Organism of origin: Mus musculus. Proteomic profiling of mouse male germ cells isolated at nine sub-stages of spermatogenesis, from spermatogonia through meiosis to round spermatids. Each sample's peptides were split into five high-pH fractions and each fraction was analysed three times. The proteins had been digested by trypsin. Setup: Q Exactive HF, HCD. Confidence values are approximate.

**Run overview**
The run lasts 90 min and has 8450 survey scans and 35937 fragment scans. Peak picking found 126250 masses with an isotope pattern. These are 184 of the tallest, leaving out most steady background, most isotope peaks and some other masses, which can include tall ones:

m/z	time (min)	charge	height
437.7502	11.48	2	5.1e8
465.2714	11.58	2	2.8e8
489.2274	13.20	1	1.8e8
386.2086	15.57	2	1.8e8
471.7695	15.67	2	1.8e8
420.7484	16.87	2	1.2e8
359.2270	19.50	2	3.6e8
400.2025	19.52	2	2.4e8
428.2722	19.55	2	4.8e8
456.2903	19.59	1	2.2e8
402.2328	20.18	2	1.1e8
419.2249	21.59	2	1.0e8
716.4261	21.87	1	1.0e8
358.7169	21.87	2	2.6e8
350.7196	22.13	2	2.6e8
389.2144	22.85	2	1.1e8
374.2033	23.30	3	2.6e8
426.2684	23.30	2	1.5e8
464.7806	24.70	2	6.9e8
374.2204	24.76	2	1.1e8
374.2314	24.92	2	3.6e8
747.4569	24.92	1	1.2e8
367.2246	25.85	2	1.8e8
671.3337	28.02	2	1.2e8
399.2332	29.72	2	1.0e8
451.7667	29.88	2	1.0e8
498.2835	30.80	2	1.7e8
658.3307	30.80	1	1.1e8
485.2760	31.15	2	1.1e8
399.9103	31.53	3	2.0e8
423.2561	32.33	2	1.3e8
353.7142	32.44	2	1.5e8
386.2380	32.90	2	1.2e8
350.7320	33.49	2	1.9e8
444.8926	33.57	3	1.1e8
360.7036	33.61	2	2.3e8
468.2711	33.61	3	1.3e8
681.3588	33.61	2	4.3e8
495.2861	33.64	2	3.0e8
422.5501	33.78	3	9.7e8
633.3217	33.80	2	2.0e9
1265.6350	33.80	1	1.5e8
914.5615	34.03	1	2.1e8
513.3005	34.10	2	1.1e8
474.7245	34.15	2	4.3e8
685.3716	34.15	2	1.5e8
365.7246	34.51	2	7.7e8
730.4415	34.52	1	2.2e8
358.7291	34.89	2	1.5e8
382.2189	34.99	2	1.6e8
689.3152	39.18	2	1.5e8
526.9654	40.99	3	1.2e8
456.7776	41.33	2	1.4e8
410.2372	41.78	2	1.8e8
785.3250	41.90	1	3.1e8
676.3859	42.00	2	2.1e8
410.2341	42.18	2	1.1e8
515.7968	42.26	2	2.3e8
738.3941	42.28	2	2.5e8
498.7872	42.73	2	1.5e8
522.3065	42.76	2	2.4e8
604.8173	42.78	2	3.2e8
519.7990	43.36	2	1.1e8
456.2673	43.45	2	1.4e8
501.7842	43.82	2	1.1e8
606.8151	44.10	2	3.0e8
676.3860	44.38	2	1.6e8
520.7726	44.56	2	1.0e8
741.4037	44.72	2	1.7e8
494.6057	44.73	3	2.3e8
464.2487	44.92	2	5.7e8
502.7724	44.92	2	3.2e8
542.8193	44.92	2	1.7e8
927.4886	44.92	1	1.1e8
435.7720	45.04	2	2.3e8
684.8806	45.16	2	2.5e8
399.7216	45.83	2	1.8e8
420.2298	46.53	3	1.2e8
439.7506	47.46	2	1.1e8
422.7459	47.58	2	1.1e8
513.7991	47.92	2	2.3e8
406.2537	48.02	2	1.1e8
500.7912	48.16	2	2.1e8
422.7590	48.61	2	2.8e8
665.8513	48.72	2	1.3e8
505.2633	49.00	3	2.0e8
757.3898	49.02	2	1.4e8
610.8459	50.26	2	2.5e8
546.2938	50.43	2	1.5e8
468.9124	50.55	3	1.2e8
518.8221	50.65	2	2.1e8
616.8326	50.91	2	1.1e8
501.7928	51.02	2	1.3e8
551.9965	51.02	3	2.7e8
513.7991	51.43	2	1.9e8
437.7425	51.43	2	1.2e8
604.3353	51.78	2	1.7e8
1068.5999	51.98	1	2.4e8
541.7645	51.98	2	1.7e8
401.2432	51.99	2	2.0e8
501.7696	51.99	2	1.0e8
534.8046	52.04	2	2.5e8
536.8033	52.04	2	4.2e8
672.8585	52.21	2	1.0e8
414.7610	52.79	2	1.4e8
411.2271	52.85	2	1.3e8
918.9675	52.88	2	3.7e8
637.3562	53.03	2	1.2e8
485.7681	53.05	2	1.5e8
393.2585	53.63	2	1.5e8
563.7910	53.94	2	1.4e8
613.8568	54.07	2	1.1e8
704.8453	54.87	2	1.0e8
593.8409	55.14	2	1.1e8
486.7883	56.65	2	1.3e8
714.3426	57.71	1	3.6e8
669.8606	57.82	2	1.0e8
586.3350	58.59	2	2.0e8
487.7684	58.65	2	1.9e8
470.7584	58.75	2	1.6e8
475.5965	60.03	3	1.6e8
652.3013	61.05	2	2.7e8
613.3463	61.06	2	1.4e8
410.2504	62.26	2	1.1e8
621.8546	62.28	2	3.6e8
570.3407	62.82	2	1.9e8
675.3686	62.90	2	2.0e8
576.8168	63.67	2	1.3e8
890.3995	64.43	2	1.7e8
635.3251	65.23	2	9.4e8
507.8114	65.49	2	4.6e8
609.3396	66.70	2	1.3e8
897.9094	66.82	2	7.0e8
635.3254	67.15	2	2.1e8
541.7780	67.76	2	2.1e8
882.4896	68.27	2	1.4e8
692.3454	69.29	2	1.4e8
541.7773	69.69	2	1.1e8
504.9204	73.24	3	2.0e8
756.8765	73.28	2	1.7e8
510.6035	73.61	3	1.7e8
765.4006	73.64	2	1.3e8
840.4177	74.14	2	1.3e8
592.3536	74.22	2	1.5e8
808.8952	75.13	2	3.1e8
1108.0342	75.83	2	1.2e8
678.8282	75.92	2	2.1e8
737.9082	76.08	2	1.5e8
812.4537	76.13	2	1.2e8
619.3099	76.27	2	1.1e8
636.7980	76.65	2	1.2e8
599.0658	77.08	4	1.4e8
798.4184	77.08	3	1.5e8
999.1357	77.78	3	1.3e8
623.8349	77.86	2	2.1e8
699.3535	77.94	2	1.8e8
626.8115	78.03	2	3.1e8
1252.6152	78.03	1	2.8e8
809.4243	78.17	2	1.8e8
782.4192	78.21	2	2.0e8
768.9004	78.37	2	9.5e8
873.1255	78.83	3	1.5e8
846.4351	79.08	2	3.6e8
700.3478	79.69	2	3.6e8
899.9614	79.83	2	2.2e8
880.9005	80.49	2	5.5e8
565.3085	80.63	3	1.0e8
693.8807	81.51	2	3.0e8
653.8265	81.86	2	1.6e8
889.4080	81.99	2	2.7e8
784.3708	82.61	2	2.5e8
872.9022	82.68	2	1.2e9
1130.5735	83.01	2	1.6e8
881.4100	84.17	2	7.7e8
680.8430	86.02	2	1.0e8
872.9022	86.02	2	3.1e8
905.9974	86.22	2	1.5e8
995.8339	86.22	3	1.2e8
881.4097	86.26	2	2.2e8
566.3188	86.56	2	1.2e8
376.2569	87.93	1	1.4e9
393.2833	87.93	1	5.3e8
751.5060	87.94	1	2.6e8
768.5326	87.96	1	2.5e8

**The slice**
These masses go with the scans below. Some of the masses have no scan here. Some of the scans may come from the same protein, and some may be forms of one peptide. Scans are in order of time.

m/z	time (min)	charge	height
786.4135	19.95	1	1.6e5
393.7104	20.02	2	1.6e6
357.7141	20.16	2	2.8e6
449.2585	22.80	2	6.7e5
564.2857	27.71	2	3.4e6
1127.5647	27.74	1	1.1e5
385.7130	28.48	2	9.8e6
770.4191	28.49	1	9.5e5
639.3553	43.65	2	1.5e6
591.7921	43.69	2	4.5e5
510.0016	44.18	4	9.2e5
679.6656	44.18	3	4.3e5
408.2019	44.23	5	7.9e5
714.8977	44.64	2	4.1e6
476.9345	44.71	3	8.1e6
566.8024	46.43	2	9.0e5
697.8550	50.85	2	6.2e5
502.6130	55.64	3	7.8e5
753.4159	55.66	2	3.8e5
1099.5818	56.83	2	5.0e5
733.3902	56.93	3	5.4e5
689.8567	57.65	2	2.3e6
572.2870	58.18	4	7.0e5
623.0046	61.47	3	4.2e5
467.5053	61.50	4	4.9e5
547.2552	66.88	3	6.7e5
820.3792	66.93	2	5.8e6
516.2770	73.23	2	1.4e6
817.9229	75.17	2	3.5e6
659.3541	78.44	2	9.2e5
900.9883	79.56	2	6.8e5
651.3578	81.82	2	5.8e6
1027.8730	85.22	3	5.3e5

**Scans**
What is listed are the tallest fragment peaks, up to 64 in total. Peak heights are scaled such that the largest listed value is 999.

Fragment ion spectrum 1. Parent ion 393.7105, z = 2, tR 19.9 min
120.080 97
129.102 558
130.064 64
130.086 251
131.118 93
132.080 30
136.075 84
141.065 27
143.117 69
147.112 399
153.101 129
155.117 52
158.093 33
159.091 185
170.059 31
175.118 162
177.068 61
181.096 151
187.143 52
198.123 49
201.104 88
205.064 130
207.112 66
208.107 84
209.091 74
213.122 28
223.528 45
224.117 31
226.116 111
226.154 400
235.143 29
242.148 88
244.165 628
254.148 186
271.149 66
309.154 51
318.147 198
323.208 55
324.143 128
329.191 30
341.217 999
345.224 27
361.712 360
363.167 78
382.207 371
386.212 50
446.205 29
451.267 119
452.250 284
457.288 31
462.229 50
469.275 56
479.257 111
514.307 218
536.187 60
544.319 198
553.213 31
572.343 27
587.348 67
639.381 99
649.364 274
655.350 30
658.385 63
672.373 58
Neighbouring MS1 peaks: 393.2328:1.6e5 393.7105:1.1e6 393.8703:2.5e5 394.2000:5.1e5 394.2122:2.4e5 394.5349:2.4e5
Top candidate: M[Oxidation]GIQPPK (99%)
Ions assigned: 341.22 y3 | 244.17 y2 | 129.10 y1-18 | 226.15 y2-18 | 147.11 y1 | 382.21 b4-64 | 361.71 prec-64^2 | 452.25 y4-17 | 130.09 y1-17 | 318.15 b3 | 254.15 b3-64 | 205.06 b2 | 451.27 y4-18 | 479.26 b5-64 | 639.38 y6 | 177.07 a2 | 469.28 y4 | 323.21 y3-18 | 446.21 b4 | 235.14 y4^2 | 141.07 b2-64

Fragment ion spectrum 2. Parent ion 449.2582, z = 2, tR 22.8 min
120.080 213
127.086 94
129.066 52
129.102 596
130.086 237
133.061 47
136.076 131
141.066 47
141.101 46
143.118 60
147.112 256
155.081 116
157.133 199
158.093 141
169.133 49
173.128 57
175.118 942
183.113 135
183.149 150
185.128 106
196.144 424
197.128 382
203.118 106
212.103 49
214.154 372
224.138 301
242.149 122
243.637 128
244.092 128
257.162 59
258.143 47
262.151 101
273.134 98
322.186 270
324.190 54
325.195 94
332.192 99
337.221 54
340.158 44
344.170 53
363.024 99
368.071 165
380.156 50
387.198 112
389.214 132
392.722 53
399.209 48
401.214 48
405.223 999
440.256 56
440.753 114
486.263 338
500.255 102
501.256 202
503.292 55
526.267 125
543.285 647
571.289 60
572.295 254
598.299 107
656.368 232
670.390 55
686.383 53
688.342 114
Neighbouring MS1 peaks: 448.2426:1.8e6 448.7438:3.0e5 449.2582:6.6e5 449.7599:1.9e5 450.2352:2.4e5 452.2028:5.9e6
Top candidate: QLIGPGGQK (99%)
Ions assigned: 543.29 y6 | 129.10 y1-18 | 214.15 a2 | 486.26 y5 | 224.14 b2-18 | 147.11 y1 | 130.09 y1-17 | 656.37 y7 | 389.21 y4 | 243.64 y5^2 | 242.15 b2 | 332.19 y3 | 257.16 y2-18 | 440.26 prec-18^2 | 337.22 b3-18 | 212.10 int. GPG | 258.14 y2-17 | 340.16 int. PGGQ

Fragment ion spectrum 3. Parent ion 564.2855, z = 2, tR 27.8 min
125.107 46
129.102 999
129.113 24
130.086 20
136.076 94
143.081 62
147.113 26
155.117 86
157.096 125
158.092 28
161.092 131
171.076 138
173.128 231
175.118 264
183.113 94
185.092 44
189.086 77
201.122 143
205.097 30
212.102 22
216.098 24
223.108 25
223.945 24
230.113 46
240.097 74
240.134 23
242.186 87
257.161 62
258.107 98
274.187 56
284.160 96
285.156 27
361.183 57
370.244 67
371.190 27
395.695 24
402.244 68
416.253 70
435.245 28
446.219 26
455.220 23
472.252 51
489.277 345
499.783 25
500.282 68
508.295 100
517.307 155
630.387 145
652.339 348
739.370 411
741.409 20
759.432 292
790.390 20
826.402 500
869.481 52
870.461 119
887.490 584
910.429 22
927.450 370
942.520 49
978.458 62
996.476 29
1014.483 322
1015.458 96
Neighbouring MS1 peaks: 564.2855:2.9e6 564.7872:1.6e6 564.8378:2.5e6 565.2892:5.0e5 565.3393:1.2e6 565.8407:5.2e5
Top candidate: LSTSSYSQVR (99%)
Ions assigned: 826.40 y7 | 739.37 y6 | 927.45 y8 | 652.34 y5 | 489.28 y4 | 1014.48 y9 | 175.12 y1 | 173.13 a2 | 201.12 b2 | 171.08 int. ST-18 | 161.09 int. ST-28 | 284.16 b3-18 | 183.11 b2-18 | 136.08 imm Y | 189.09 int. ST | 402.24 y3 | 257.16 y2-17 | 361.18 y6-18^2 | 274.19 y2 | 472.25 y4-17 | 996.48 y9-18 | 158.09 y1-17 | 371.19 b4-18 | 216.10 int. SQ | 129.11 imm R | 455.22 y8-18^2 | 910.43 y8-17

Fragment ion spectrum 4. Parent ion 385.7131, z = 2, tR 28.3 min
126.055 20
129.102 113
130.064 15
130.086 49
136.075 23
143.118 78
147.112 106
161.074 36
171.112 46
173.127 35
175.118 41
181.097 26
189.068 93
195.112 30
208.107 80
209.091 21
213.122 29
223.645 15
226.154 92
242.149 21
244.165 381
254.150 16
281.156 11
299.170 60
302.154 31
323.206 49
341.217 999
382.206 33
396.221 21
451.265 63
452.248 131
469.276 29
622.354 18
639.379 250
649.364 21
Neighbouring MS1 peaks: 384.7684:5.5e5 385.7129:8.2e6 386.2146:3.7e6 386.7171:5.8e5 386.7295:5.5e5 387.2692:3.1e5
Relative to scan 1, the neutral mass is about 15.99 Da lighter. The peaks in common include that scan's y1, y2, y3, y4 and y6. Moved by the same mass: that scan's b2 to 189.07, b3 to 302.15.
Top candidate: MGIQPPK (99%)
Ions assigned: 341.22 y3 | 244.17 y2 | 639.38 y6 | 452.25 y4-17 | 129.10 y1-18 | 147.11 y1 | 189.07 b2 | 226.15 y2-18 | 143.12 int. GI-28 | 451.27 y4-18 | 299.17 int. GIQ | 323.21 y3-18 | 130.09 y1-17 | 171.11 int. GI | 161.07 a2 | 302.15 b3 | 195.11 int. PP | 469.28 y4 | 396.22 int. GIQP | 242.15 int. IQ | 622.35 y6-17

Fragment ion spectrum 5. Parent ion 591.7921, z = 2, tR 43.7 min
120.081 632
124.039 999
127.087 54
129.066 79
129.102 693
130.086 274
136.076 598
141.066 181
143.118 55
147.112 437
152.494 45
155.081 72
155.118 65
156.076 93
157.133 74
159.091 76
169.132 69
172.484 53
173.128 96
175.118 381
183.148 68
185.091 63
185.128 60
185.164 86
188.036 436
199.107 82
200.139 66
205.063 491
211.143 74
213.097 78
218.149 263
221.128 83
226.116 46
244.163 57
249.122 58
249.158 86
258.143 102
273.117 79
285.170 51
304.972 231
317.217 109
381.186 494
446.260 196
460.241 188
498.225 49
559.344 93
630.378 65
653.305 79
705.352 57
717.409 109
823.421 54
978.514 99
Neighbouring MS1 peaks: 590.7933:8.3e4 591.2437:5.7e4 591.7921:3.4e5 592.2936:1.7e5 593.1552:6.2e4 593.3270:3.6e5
Top candidate: GM[Oxidation]FNSALEVAK (99%)
Ions assigned: 129.10 y1-18 | 120.08 imm F | 205.06 b2 | 147.11 y1 | 130.09 y1-17 | 218.15 y2 | 446.26 y4 | 141.07 b2-64 | 317.22 y3 | 717.41 y7 | 978.51 y9 | 559.34 y5 | 273.12 int. NSA | 200.14 y2-18 | 630.38 y6

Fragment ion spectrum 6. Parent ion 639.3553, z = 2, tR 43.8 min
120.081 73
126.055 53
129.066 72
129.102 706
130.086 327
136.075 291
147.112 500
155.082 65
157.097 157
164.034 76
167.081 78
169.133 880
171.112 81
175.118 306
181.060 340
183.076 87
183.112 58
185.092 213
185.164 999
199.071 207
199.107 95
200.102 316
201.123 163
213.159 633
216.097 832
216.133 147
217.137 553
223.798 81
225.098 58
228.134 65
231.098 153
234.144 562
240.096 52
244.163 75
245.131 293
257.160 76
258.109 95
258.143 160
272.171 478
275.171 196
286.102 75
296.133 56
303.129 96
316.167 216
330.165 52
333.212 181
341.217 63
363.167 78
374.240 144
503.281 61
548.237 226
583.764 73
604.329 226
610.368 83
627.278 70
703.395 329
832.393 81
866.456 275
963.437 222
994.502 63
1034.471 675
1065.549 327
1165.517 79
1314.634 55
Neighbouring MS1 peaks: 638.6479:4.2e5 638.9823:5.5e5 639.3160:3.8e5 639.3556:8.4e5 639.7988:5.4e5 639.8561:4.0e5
Top candidate: LVAQYVTEVQK (99%)
Ions assigned: 185.16 a2 | 129.10 y1-18 | 213.16 b2 | 147.11 y1 | 703.40 y6 | 130.09 y1-17 | 1065.55 y9 | 136.08 imm Y | 866.46 y7 | 604.33 y5 | 275.17 y2 | 258.14 y2-17 | 374.24 y3 | 363.17 int. AQY | 257.16 y2-18 | 503.28 y4 | 330.17 int. VTE

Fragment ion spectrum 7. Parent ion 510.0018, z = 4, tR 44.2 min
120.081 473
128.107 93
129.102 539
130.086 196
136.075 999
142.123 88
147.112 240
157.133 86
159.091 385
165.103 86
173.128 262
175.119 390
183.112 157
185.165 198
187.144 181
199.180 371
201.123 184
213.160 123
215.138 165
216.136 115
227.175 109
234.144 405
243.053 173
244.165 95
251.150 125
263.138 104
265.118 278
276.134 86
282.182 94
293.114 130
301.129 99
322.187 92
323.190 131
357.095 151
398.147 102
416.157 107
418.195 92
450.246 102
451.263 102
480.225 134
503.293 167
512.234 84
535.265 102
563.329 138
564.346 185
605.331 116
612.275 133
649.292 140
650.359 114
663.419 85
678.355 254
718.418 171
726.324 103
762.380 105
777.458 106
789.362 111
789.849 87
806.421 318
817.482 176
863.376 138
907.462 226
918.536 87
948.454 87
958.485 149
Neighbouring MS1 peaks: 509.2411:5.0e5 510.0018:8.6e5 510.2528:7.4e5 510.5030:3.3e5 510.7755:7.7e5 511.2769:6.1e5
Top candidate: ILAGDRPDNHWLHYDSK (90%)
Ions assigned: 136.08 imm Y | 129.10 y1-18 | 234.14 y2 | 159.09 imm W | 199.18 a2 | 147.11 y1 | 130.09 y1-17 | 649.29 y5 | 216.14 y2-18 | 227.18 b2 | 416.16 int. HYD | 762.38 y6 | 948.45 y7 | 512.23 y4

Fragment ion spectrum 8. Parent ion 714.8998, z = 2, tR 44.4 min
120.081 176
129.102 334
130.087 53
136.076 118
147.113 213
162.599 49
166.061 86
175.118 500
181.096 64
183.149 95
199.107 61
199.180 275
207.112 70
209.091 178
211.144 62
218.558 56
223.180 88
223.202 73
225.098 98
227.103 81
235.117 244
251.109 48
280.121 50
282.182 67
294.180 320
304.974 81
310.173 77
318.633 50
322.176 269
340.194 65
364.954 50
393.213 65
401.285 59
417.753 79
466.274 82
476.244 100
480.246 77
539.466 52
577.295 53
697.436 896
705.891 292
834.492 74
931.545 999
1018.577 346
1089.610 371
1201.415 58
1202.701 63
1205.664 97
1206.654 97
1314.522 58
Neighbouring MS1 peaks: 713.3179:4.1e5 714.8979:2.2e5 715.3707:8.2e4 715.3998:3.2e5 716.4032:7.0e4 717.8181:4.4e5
Top candidate: EPLASPHPAQLLR (99%)
Ions assigned: 931.55 y8 | 697.44 y6 | 175.12 y1 | 1089.61 y10 | 1018.58 y9 | 705.89 prec-18^2 | 322.18 b3-18 | 235.12 int. PH | 209.09 b2-18 | 183.15 int. PL-28 | 466.27 y8^2 | 227.10 b2 | 417.75 y7^2 | 480.25 b5-18 | 834.49 y7 | 282.18 int. PLA | 393.21 b4-18 | 1202.70 y11 | 211.14 int. PL | 199.11 a2 | 401.29 y3 | 577.30 b6-18

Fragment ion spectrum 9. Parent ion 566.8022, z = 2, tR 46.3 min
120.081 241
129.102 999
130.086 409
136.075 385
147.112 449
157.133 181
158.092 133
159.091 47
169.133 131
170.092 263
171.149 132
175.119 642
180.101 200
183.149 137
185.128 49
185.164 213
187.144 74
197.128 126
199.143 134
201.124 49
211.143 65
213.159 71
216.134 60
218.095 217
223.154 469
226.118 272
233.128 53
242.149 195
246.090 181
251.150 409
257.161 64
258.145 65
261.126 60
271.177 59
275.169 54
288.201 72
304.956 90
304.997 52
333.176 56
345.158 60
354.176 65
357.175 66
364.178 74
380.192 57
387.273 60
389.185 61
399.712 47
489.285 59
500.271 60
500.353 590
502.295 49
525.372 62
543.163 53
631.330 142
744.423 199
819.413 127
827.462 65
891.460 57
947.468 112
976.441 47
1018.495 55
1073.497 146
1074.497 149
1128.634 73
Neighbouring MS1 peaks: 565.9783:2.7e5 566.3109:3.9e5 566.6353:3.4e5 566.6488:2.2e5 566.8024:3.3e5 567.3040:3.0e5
Top candidate: GALM[Oxidation]LENLQK (99%)
Ions assigned: 129.10 y1-18 | 147.11 y1 | 130.09 y1-17 | 744.42 y6 | 242.15 b3 | 631.33 y5 | 258.15 y2-17 | 827.46 y7-64 | 257.16 y2-18 | 389.19 b4 | 891.46 y7 | 275.17 y2 | 502.30 y4

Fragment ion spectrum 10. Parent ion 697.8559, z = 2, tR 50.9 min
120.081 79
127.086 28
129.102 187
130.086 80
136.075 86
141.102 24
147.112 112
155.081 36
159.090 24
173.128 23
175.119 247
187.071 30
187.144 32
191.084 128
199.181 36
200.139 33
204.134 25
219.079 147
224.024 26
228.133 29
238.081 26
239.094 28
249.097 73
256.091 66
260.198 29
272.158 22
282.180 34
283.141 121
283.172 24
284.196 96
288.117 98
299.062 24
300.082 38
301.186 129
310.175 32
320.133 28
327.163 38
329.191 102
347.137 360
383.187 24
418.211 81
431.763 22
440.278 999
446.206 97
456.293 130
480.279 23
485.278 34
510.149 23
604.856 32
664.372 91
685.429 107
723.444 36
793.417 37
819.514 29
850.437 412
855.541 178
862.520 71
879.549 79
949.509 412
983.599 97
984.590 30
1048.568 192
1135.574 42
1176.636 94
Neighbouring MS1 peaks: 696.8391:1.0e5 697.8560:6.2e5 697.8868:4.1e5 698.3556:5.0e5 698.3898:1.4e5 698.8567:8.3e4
Top candidate: M[Oxidation]AQVVGEASFIAR (99%)
Ions assigned: 850.44 y8 | 949.51 y9 | 347.14 b3 | 175.12 y1 | 1048.57 y10 | 219.08 b2 | 191.08 a2 | 283.14 b3-64 | 288.12 int. EAS | 446.21 b4 | 1176.64 y11 | 664.37 y6 | 418.21 a4 | 120.08 imm F | 793.42 y7 | 155.08 b2-64

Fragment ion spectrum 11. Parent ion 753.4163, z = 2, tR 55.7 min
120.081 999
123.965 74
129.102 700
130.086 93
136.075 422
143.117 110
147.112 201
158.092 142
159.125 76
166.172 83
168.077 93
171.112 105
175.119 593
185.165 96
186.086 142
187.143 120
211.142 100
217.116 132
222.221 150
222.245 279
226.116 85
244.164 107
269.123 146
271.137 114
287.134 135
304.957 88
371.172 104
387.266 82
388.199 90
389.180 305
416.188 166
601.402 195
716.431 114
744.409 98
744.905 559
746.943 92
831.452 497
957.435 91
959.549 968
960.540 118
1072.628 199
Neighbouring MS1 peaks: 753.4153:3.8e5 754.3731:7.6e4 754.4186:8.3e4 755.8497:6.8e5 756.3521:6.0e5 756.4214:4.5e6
Top candidate: QGTFIKDDTLLVR (99%)
Ions assigned: 120.08 imm F | 959.55 y8 | 175.12 y1 | 744.91 prec-17^2 | 831.45 y7 | 1072.63 y9 | 601.40 y5 | 416.19 b4-18 | 269.12 b3-18 | 186.09 b2 | 158.09 a2 | 287.13 b3 | 716.43 y6 | 744.41 prec-18^2 | 168.08 b2-18 | 387.27 y3

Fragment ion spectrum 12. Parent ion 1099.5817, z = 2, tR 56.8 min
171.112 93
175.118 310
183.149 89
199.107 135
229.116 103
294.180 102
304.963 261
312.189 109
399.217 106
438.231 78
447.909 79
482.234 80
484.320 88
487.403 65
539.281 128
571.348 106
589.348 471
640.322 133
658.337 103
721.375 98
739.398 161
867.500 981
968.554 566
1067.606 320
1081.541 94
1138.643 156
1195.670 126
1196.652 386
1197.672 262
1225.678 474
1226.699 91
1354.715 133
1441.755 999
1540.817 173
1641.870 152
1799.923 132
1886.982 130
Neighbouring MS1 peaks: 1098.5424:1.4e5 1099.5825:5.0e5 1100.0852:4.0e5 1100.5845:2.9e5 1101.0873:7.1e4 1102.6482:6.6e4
Top candidate: TPLSGTTVSESAVTPAQSPVLR (99%)
Ions assigned: 1441.76 y14 | 867.50 y8 | 968.55 y9 | 1225.68 y12 | 1067.61 y10 | 175.12 y1 | 1540.82 y15 | 739.40 b8-18 | 1138.64 y11 | 1641.87 y16 | 199.11 b2 | 640.32 b7-18 | 1354.72 y13 | 1799.92 y18 | 1886.98 y19 | 539.28 b6-18 | 312.19 b3 | 399.22 b4 | 571.35 y5 | 658.34 b7 | 294.18 b3-18 | 721.38 y14^2 | 171.11 a2 | 484.32 y4 | 438.23 b5-18

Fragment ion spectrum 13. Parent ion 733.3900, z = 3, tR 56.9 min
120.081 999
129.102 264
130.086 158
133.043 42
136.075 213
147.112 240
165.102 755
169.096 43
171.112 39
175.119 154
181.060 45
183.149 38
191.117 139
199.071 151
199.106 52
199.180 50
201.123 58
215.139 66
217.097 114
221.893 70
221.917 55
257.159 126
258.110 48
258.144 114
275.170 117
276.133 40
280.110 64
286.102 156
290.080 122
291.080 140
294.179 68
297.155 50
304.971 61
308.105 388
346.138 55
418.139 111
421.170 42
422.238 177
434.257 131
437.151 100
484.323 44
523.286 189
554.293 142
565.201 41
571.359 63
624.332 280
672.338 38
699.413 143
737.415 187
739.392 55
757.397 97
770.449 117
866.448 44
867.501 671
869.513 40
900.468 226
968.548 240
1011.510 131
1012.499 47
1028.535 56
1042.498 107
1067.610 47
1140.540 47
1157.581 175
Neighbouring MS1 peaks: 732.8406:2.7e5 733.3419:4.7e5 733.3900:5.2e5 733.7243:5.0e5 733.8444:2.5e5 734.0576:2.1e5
The same neutral mass as scan 12, in a different charge state and at about the same time. Shared peaks include scan 12's b2, y1, y4, y5, y8, y9 and y10.
Top candidate: TPLSGTTVSESAVTPAQSPVLR (99%)
Ions assigned: 867.50 y8 | 968.55 y9 | 900.47 y18^2 | 175.12 y1 | 699.41 y6 | 434.26 y8^2 | 770.45 y7 | 258.14 int. LSG | 1042.50 b11-18 | 757.40 b8 | 294.18 b3-18 | 571.36 y5 | 739.39 b8-18 | 199.11 b2 | 297.16 int. PAQ | 1067.61 y10 | 484.32 y4 | 171.11 a2

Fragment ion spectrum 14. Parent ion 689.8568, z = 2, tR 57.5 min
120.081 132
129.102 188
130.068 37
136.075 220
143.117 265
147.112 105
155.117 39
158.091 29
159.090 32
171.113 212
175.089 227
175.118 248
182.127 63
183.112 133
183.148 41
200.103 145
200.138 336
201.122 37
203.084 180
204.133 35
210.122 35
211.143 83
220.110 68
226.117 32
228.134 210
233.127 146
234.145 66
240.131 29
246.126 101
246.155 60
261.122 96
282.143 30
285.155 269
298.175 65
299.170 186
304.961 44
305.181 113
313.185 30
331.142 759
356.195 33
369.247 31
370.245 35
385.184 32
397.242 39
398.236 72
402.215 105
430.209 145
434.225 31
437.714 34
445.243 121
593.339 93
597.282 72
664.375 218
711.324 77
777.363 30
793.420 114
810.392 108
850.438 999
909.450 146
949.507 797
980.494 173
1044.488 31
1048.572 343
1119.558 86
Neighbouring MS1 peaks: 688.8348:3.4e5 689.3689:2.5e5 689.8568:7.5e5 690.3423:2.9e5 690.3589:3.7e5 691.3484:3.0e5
Relative to scan 10, the neutral mass is about 16.00 Da lighter. The peaks in common include scan 10's y1, y6, y7, y8, y9 and y10. Moved by the same mass: that scan's b2 to 203.08, b3 to 331.14, b4 to 430.21.
Top candidate: MAQVVGEASFIAR (99%)
Ions assigned: 850.44 y8 | 949.51 y9 | 331.14 b3 | 1048.57 y10 | 200.14 int. QV-28 | 175.12 y1 | 175.09 a2 | 664.38 y6 | 228.13 int. QV | 299.17 int. AQV | 203.08 b2 | 430.21 b4 | 200.10 int. AQ | 120.08 imm F | 793.42 y7 | 402.22 a4 | 593.34 y5 | 398.24 int. AQVV | 246.16 y2 | 158.09 y1-17

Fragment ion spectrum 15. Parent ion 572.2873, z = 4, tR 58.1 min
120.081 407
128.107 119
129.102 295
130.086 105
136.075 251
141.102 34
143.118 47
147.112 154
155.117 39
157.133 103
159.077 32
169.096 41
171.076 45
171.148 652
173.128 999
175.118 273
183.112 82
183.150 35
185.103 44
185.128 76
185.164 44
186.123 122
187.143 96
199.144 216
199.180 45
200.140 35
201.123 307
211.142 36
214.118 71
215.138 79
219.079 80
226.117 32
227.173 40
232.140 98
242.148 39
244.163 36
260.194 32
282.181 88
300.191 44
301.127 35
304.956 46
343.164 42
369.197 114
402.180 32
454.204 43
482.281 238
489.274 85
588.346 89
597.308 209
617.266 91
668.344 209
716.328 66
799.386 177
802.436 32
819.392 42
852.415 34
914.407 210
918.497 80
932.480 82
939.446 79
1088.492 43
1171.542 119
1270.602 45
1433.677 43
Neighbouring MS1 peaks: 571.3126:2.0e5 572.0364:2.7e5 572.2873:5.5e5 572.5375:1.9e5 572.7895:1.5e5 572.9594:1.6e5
Top candidate: VVTVGSATHYVGTVDMADLHGR as its M+1 isotope (99%)
Ions assigned: 171.15 a2 | 175.12 y1 | 136.08 imm Y | 482.28 y4 | 199.14 b2 | 914.41 y8 | 597.31 y5 | 668.34 y6 | 799.39 y7 | 1171.54 y11 | 369.20 y3 | 232.14 y2 | 282.18 b3-18 | 1270.60 y12 | 185.10 y3^2 | 300.19 b3 | 1433.68 y13

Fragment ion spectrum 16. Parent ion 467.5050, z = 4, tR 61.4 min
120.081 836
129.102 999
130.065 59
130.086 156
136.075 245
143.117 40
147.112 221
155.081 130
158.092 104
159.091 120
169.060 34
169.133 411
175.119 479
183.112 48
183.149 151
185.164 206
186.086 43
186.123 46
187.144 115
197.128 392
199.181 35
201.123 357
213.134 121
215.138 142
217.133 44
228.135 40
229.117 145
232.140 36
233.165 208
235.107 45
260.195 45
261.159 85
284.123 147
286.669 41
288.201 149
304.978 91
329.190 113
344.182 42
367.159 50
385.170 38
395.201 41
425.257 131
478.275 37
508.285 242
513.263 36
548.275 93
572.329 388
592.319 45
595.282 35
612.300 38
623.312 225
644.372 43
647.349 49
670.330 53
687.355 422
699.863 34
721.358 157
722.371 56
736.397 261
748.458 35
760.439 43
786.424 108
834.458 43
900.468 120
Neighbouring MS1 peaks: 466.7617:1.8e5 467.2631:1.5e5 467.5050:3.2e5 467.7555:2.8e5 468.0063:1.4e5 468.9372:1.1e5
Top candidate: VELKPGETLNVN[Deamidated]FHLR (99%)
Ions assigned: 120.08 imm F | 175.12 y1 | 687.36 y5 | 572.33 y4 | 201.12 a2 | 288.20 y2 | 284.12 int. PGE | 229.12 b2 | 425.26 y3 | 213.13 y3^2 | 900.47 y7 | 786.42 y6 | 158.09 y1-17 | 670.33 y5-17 | 344.18 y5^2 | 286.67 y4^2 | 385.17 int. PGET | 612.30 int. PGETLN

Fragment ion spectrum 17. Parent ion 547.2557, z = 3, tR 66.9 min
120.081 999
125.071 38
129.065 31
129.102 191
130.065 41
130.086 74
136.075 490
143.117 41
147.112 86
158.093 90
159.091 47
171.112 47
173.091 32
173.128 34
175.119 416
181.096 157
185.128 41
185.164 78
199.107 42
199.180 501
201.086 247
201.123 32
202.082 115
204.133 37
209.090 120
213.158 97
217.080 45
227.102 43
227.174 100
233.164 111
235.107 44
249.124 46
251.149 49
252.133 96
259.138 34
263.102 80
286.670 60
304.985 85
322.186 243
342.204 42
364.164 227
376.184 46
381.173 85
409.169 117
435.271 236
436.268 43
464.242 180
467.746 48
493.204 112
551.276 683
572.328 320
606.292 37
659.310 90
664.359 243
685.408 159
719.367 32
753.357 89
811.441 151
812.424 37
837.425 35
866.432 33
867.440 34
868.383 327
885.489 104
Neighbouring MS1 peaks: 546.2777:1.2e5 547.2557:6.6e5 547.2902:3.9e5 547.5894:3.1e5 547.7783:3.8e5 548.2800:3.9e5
Top candidate: SNTDTFYFISSTTR (90%)
Ions assigned: 120.08 imm F | 551.28 y5 | 136.08 imm Y | 175.12 y1 | 664.36 y6 | 464.24 y4 | 202.08 b2 | 158.09 y1-17 | 259.14 y2-17

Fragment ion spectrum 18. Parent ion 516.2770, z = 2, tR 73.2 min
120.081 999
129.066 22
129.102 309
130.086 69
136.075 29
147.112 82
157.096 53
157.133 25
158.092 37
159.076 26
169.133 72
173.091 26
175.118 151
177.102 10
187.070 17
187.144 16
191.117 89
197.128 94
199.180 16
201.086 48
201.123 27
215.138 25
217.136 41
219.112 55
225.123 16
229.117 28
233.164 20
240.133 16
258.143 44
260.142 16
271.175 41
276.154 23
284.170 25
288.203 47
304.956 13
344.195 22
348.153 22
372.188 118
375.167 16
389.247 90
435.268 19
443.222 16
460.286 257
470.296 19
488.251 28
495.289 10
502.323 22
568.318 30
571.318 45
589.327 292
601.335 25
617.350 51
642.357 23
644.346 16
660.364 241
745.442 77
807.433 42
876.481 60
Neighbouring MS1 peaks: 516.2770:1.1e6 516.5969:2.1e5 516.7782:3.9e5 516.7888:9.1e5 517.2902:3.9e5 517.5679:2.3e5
Top candidate: [Gln->pyro-Glu]-QIFAEATLR (99%)
Ions assigned: 120.08 imm F | 589.33 y5 | 460.29 y4 | 660.36 y6 | 175.12 y1 | 372.19 b3 | 197.13 a2 | 389.25 y3 | 191.12 int. FA-28 | 219.11 int. FA | 201.09 int. AE | 288.20 y2 | 571.32 y5-18 | 807.43 y7 | 271.18 y2-17 | 158.09 y1-17 | 173.09 int. AT | 215.14 int. TL | 642.36 y6-18 | 344.20 a3 | 348.15 int. FAE | 187.14 int. TL-28 | 443.22 b4 | 225.12 b2

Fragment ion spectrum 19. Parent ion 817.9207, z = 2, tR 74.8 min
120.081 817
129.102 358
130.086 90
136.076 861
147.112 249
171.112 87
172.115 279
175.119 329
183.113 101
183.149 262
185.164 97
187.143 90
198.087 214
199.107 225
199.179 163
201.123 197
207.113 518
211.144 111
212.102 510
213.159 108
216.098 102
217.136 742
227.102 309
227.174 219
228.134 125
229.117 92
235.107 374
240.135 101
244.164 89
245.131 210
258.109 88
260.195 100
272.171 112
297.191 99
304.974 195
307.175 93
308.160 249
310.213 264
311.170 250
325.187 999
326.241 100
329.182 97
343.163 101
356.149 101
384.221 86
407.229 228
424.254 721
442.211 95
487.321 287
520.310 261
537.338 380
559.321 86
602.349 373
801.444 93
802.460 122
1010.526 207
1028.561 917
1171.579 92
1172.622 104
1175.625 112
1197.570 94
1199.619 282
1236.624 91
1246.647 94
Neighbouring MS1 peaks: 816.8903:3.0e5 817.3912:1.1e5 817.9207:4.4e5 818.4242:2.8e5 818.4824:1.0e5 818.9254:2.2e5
Top candidate: MLGSAFPETVN[Deamidated]NLLK (95%)
Ions assigned: 1028.56 y9 | 120.08 imm F | 217.14 a2 | 602.35 y5 | 129.10 y1-18 | 487.32 y4 | 147.11 y1 | 198.09 int. GSA-18 | 245.13 b2 | 802.46 y7 | 1175.63 y10 | 216.10 int. GSA | 260.20 y2 | 329.18 int. LGSA | 442.21 b5-18 | 1246.65 y11 | 130.09 y1-17

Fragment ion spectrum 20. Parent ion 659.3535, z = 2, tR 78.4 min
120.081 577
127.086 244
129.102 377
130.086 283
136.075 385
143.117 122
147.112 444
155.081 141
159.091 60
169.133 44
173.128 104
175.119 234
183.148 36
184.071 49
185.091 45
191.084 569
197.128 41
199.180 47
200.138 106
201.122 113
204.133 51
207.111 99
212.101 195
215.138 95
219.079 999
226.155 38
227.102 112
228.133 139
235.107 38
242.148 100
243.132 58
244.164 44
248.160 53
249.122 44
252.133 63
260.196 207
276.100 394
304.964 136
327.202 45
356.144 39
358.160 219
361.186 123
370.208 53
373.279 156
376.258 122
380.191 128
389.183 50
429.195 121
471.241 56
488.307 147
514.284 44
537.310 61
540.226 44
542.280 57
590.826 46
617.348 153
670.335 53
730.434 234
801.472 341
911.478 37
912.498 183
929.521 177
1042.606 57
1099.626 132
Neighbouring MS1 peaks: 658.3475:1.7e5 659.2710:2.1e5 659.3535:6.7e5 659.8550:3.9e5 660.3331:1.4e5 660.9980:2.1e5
Top candidate: M[Oxidation]AGLQALEDIIK (99%)
Ions assigned: 219.08 b2 | 191.08 a2 | 147.11 y1 | 276.10 b3 | 129.10 y1-18 | 801.47 y7 | 130.09 y1-17 | 730.43 y6 | 358.16 int. LED | 260.20 y2 | 212.10 b3-64 | 912.50 y8-17 | 929.52 y8 | 373.28 y3 | 617.35 y5 | 488.31 y4 | 155.08 b2-64 | 1099.63 y10 | 361.19 a4 | 429.20 int. ALED | 242.15 int. LQ | 215.14 int. LE-28 | 243.13 int. LE | 1042.61 y9 | 471.24 int. LEDI | 370.21 int. AGLQ | 389.18 b4

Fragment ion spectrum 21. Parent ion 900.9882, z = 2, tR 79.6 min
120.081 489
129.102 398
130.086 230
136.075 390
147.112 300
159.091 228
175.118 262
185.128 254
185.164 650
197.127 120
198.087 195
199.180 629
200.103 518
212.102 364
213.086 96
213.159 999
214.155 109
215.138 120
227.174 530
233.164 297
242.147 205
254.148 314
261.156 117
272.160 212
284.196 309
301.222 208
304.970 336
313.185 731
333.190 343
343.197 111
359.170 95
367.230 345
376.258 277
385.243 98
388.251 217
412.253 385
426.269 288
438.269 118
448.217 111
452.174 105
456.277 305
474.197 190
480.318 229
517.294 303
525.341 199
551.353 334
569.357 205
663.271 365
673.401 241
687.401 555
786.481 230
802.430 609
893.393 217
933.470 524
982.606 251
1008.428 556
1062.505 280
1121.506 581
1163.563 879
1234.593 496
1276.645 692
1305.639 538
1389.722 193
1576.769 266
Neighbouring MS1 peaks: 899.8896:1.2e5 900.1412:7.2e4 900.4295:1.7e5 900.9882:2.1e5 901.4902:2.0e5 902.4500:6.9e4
Top candidate: VLAQLLTEMDGIEQLK (99%)
Ions assigned: 213.16 b2 | 1163.56 y10 | 313.19 int. LAQ | 1276.65 y11 | 185.16 a2 | 802.43 y7 | 687.40 y6 | 933.47 y8 | 129.10 y1-18 | 412.25 b4 | 284.20 b3 | 456.28 int. QLLT | 517.29 y4 | 147.11 y1 | 426.27 int. LAQL | 1062.51 y9 | 130.09 y1-17 | 388.25 y3 | 525.34 b5 | 1389.72 y12
Likely co-fragmented peptide: ILGTLALIDQSETDWK, charge 2, m/z 901.98; its peaks: 227.17 b2 | 333.19 y2 | 385.24 b4 | 448.22 y3 | 893.39 y7 | 1008.43 y8 | 1121.51 y9 | 1234.59 y10 | 1576.77 y14

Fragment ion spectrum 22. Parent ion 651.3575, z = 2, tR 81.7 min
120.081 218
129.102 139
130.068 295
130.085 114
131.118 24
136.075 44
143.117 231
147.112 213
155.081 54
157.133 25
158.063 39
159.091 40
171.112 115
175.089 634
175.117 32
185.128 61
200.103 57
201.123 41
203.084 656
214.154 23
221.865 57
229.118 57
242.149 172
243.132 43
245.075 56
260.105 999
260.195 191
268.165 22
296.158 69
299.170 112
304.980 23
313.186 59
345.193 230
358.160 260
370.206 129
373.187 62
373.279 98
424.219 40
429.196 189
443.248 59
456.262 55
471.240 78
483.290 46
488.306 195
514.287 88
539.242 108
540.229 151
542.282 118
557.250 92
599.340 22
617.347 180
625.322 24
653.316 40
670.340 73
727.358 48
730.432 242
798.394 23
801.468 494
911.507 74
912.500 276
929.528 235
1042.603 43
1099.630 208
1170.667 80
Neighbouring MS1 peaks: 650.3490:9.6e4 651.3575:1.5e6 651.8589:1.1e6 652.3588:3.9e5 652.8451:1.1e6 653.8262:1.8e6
Compared with scan 20, this peptide measures about 15.99 Da lighter. Recurring here: scan 20's y3, y4, y5, y6, y7, y8, y9 and y10. Moved by the same mass: that scan's b2 to 203.08, b3 to 260.11, b4 to 373.19.
Top candidate: MAGLQALEDIIK (99%)
Ions assigned: 260.11 b3 | 203.08 b2 | 175.09 a2 | 801.47 y7 | 912.50 y8-17 | 358.16 int. LED | 730.43 y6 | 929.53 y8 | 143.12 int. GL-28 | 345.19 a4 | 147.11 y1 | 1099.63 y10 | 488.31 y4 | 260.20 y2 | 429.20 int. ALED | 617.35 y5 | 242.15 int. LQ | 129.10 y1-18 | 370.21 int. AGLQ | 171.11 int. GL | 130.09 y1-17 | 299.17 int. GLQ | 373.28 y3 | 1170.67 y11 | 471.24 int. LEDI | 911.51 y8-18 | 373.19 b4 | 185.13 int. AL | 313.19 int. LQA | 200.10 int. QA | 229.12 int. DI | 245.08 int. ED | 456.26 y8-18^2 | 243.13 int. LE | 1042.60 y9 | 201.12 int. DI-28 | 157.13 int. AL-28 | 214.15 int. LQ-28 | 599.34 y5-18

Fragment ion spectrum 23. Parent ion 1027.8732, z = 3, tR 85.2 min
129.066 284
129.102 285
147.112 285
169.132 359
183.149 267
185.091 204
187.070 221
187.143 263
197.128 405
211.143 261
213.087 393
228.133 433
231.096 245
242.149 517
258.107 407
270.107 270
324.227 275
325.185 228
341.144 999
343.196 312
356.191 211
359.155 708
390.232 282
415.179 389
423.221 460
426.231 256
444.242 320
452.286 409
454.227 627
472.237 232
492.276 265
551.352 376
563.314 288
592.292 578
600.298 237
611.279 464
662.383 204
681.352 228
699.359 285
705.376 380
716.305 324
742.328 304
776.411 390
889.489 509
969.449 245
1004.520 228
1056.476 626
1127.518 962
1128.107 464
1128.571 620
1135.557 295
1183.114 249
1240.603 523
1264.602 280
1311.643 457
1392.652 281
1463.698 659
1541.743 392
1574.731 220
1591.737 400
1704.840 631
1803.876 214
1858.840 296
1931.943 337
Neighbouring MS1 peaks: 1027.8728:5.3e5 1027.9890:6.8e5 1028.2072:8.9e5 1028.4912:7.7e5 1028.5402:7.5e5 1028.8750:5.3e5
Top candidate: AGETIQVQPLLGAVLQAQEMDLALSDKDK (99%)
Ions assigned: 341.14 b4-18 | 359.16 b4 | 1463.70 y13 | 1704.84 y15 | 454.23 b5-18 | 592.29 y5 | 242.15 int. IQ | 889.49 y8 | 1128.11 y21^2 | 228.13 int. QV | 452.29 int. QPLL | 258.11 b3 | 1591.74 y14 | 213.09 int. ET-18 | 776.41 y7 | 705.38 y6 | 551.35 int. PLLGAV | 1931.94 y18 | 444.24 a5 | 343.20 int. TIQ | 1135.56 y10 | 129.10 y1-18 | 699.36 b7 | 147.11 y1 | 129.07 b2 | 390.23 y3 | 1392.65 y12 | 1264.60 y11 | 324.23 int. PLL | 183.15 int. PL-28 | 211.14 int. PL | 1183.11 y22-18^2 | 231.10 int. ET | 600.30 b6 | 472.24 b5 | 325.19 int. VQP | 1004.52 y9 | 681.35 b7-18 | 187.07 int. GE | 1574.73 y14-17 | 356.19 int. QVQ

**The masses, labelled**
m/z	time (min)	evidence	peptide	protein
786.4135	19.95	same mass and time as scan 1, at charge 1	M[Oxidation]GIQPPK	Afg2a
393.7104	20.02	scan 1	M[Oxidation]GIQPPK	Afg2a
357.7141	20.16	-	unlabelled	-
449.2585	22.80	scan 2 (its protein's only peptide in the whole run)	QLIGPGGQK	Hyls1 (rests on one peptide)
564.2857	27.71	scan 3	LSTSSYSQVR	Psme4
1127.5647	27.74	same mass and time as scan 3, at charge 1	LSTSSYSQVR	Psme4
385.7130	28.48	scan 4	MGIQPPK	Afg2a
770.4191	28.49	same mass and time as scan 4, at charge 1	MGIQPPK	Afg2a
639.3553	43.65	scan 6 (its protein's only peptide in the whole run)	LVAQYVTEVQK	Urb2 (rests on one peptide)
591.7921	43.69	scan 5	GM[Oxidation]FNSALEVAK	Bms1
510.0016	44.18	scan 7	ILAGDRPDNHWLHYDSK	Psme4
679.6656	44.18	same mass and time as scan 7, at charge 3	ILAGDRPDNHWLHYDSK	Psme4
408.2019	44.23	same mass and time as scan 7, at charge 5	ILAGDRPDNHWLHYDSK	Psme4
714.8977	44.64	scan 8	EPLASPHPAQLLR	Acin1
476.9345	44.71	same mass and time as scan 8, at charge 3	EPLASPHPAQLLR	Acin1
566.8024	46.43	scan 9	GALM[Oxidation]LENLQK	Acin1
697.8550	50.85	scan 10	M[Oxidation]AQVVGEASFIAR	Heatr5b
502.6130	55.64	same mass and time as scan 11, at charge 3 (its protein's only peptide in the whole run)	QGTFIKDDTLLVR	Traf6 (rests on one peptide)
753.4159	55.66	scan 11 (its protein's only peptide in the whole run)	QGTFIKDDTLLVR	Traf6 (rests on one peptide)
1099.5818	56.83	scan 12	TPLSGTTVSESAVTPAQSPVLR	Ptbp2
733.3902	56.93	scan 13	TPLSGTTVSESAVTPAQSPVLR	Ptbp2
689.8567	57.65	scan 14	MAQVVGEASFIAR	Heatr5b
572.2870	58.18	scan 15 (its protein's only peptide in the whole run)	VVTVGSATHYVGTVDMADLHGR as its M+1 isotope	Dhrsx (rests on one peptide)
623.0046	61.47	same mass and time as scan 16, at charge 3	VELKPGETLNVN[Deamidated]FHLR	C3 of Bos taurus, a contaminant
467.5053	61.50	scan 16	VELKPGETLNVN[Deamidated]FHLR	C3 of Bos taurus, a contaminant
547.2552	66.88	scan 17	SNTDTFYFISSTTR	Afg2a
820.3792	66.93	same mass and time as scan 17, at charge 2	SNTDTFYFISSTTR	Afg2a
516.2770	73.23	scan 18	[Gln->pyro-Glu]-QIFAEATLR	Afg2a
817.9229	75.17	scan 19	MLGSAFPETVN[Deamidated]NLLK	Heatr5b
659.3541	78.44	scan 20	M[Oxidation]AGLQALEDIIK	Heatr5b
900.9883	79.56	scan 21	VLAQLLTEMDGIEQLK	Afg2a
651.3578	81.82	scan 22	MAGLQALEDIIK	Heatr5b
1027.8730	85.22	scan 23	AGETIQVQPLLGAVLQAQEMDLALSDKDK	Afg2a

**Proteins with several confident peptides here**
- Scans 1, 4, 17, 18, 21 and 23: 5 peptides of ATPase family gene 2 protein homolog A (Afg2a, Q3UMC0). These scans cover residues 124-152, 318-331, 437-445, 656-662 and 749-764 of its 893 residues.
- Scans 3 and 7: 2 peptides of Proteasome activator complex subunit 4 (Psme4, Q5SSW2). These scans cover residues 974-983 and 1238-1254 of its 1843 residues.
- Scans 8 and 9: 2 peptides of Apoptotic chromatin condensation inducer in the nucleus (Acin1, Q9JIX8). These scans cover residues 104-113 and 464-476 of its 1338 residues.
- Scans 10, 14, 19, 20 and 22: 3 peptides of HEAT repeat-containing protein 5B (Heatr5b, Q8C547). These scans cover residues 129-143, 879-891 and 1312-1323 of its 2070 residues.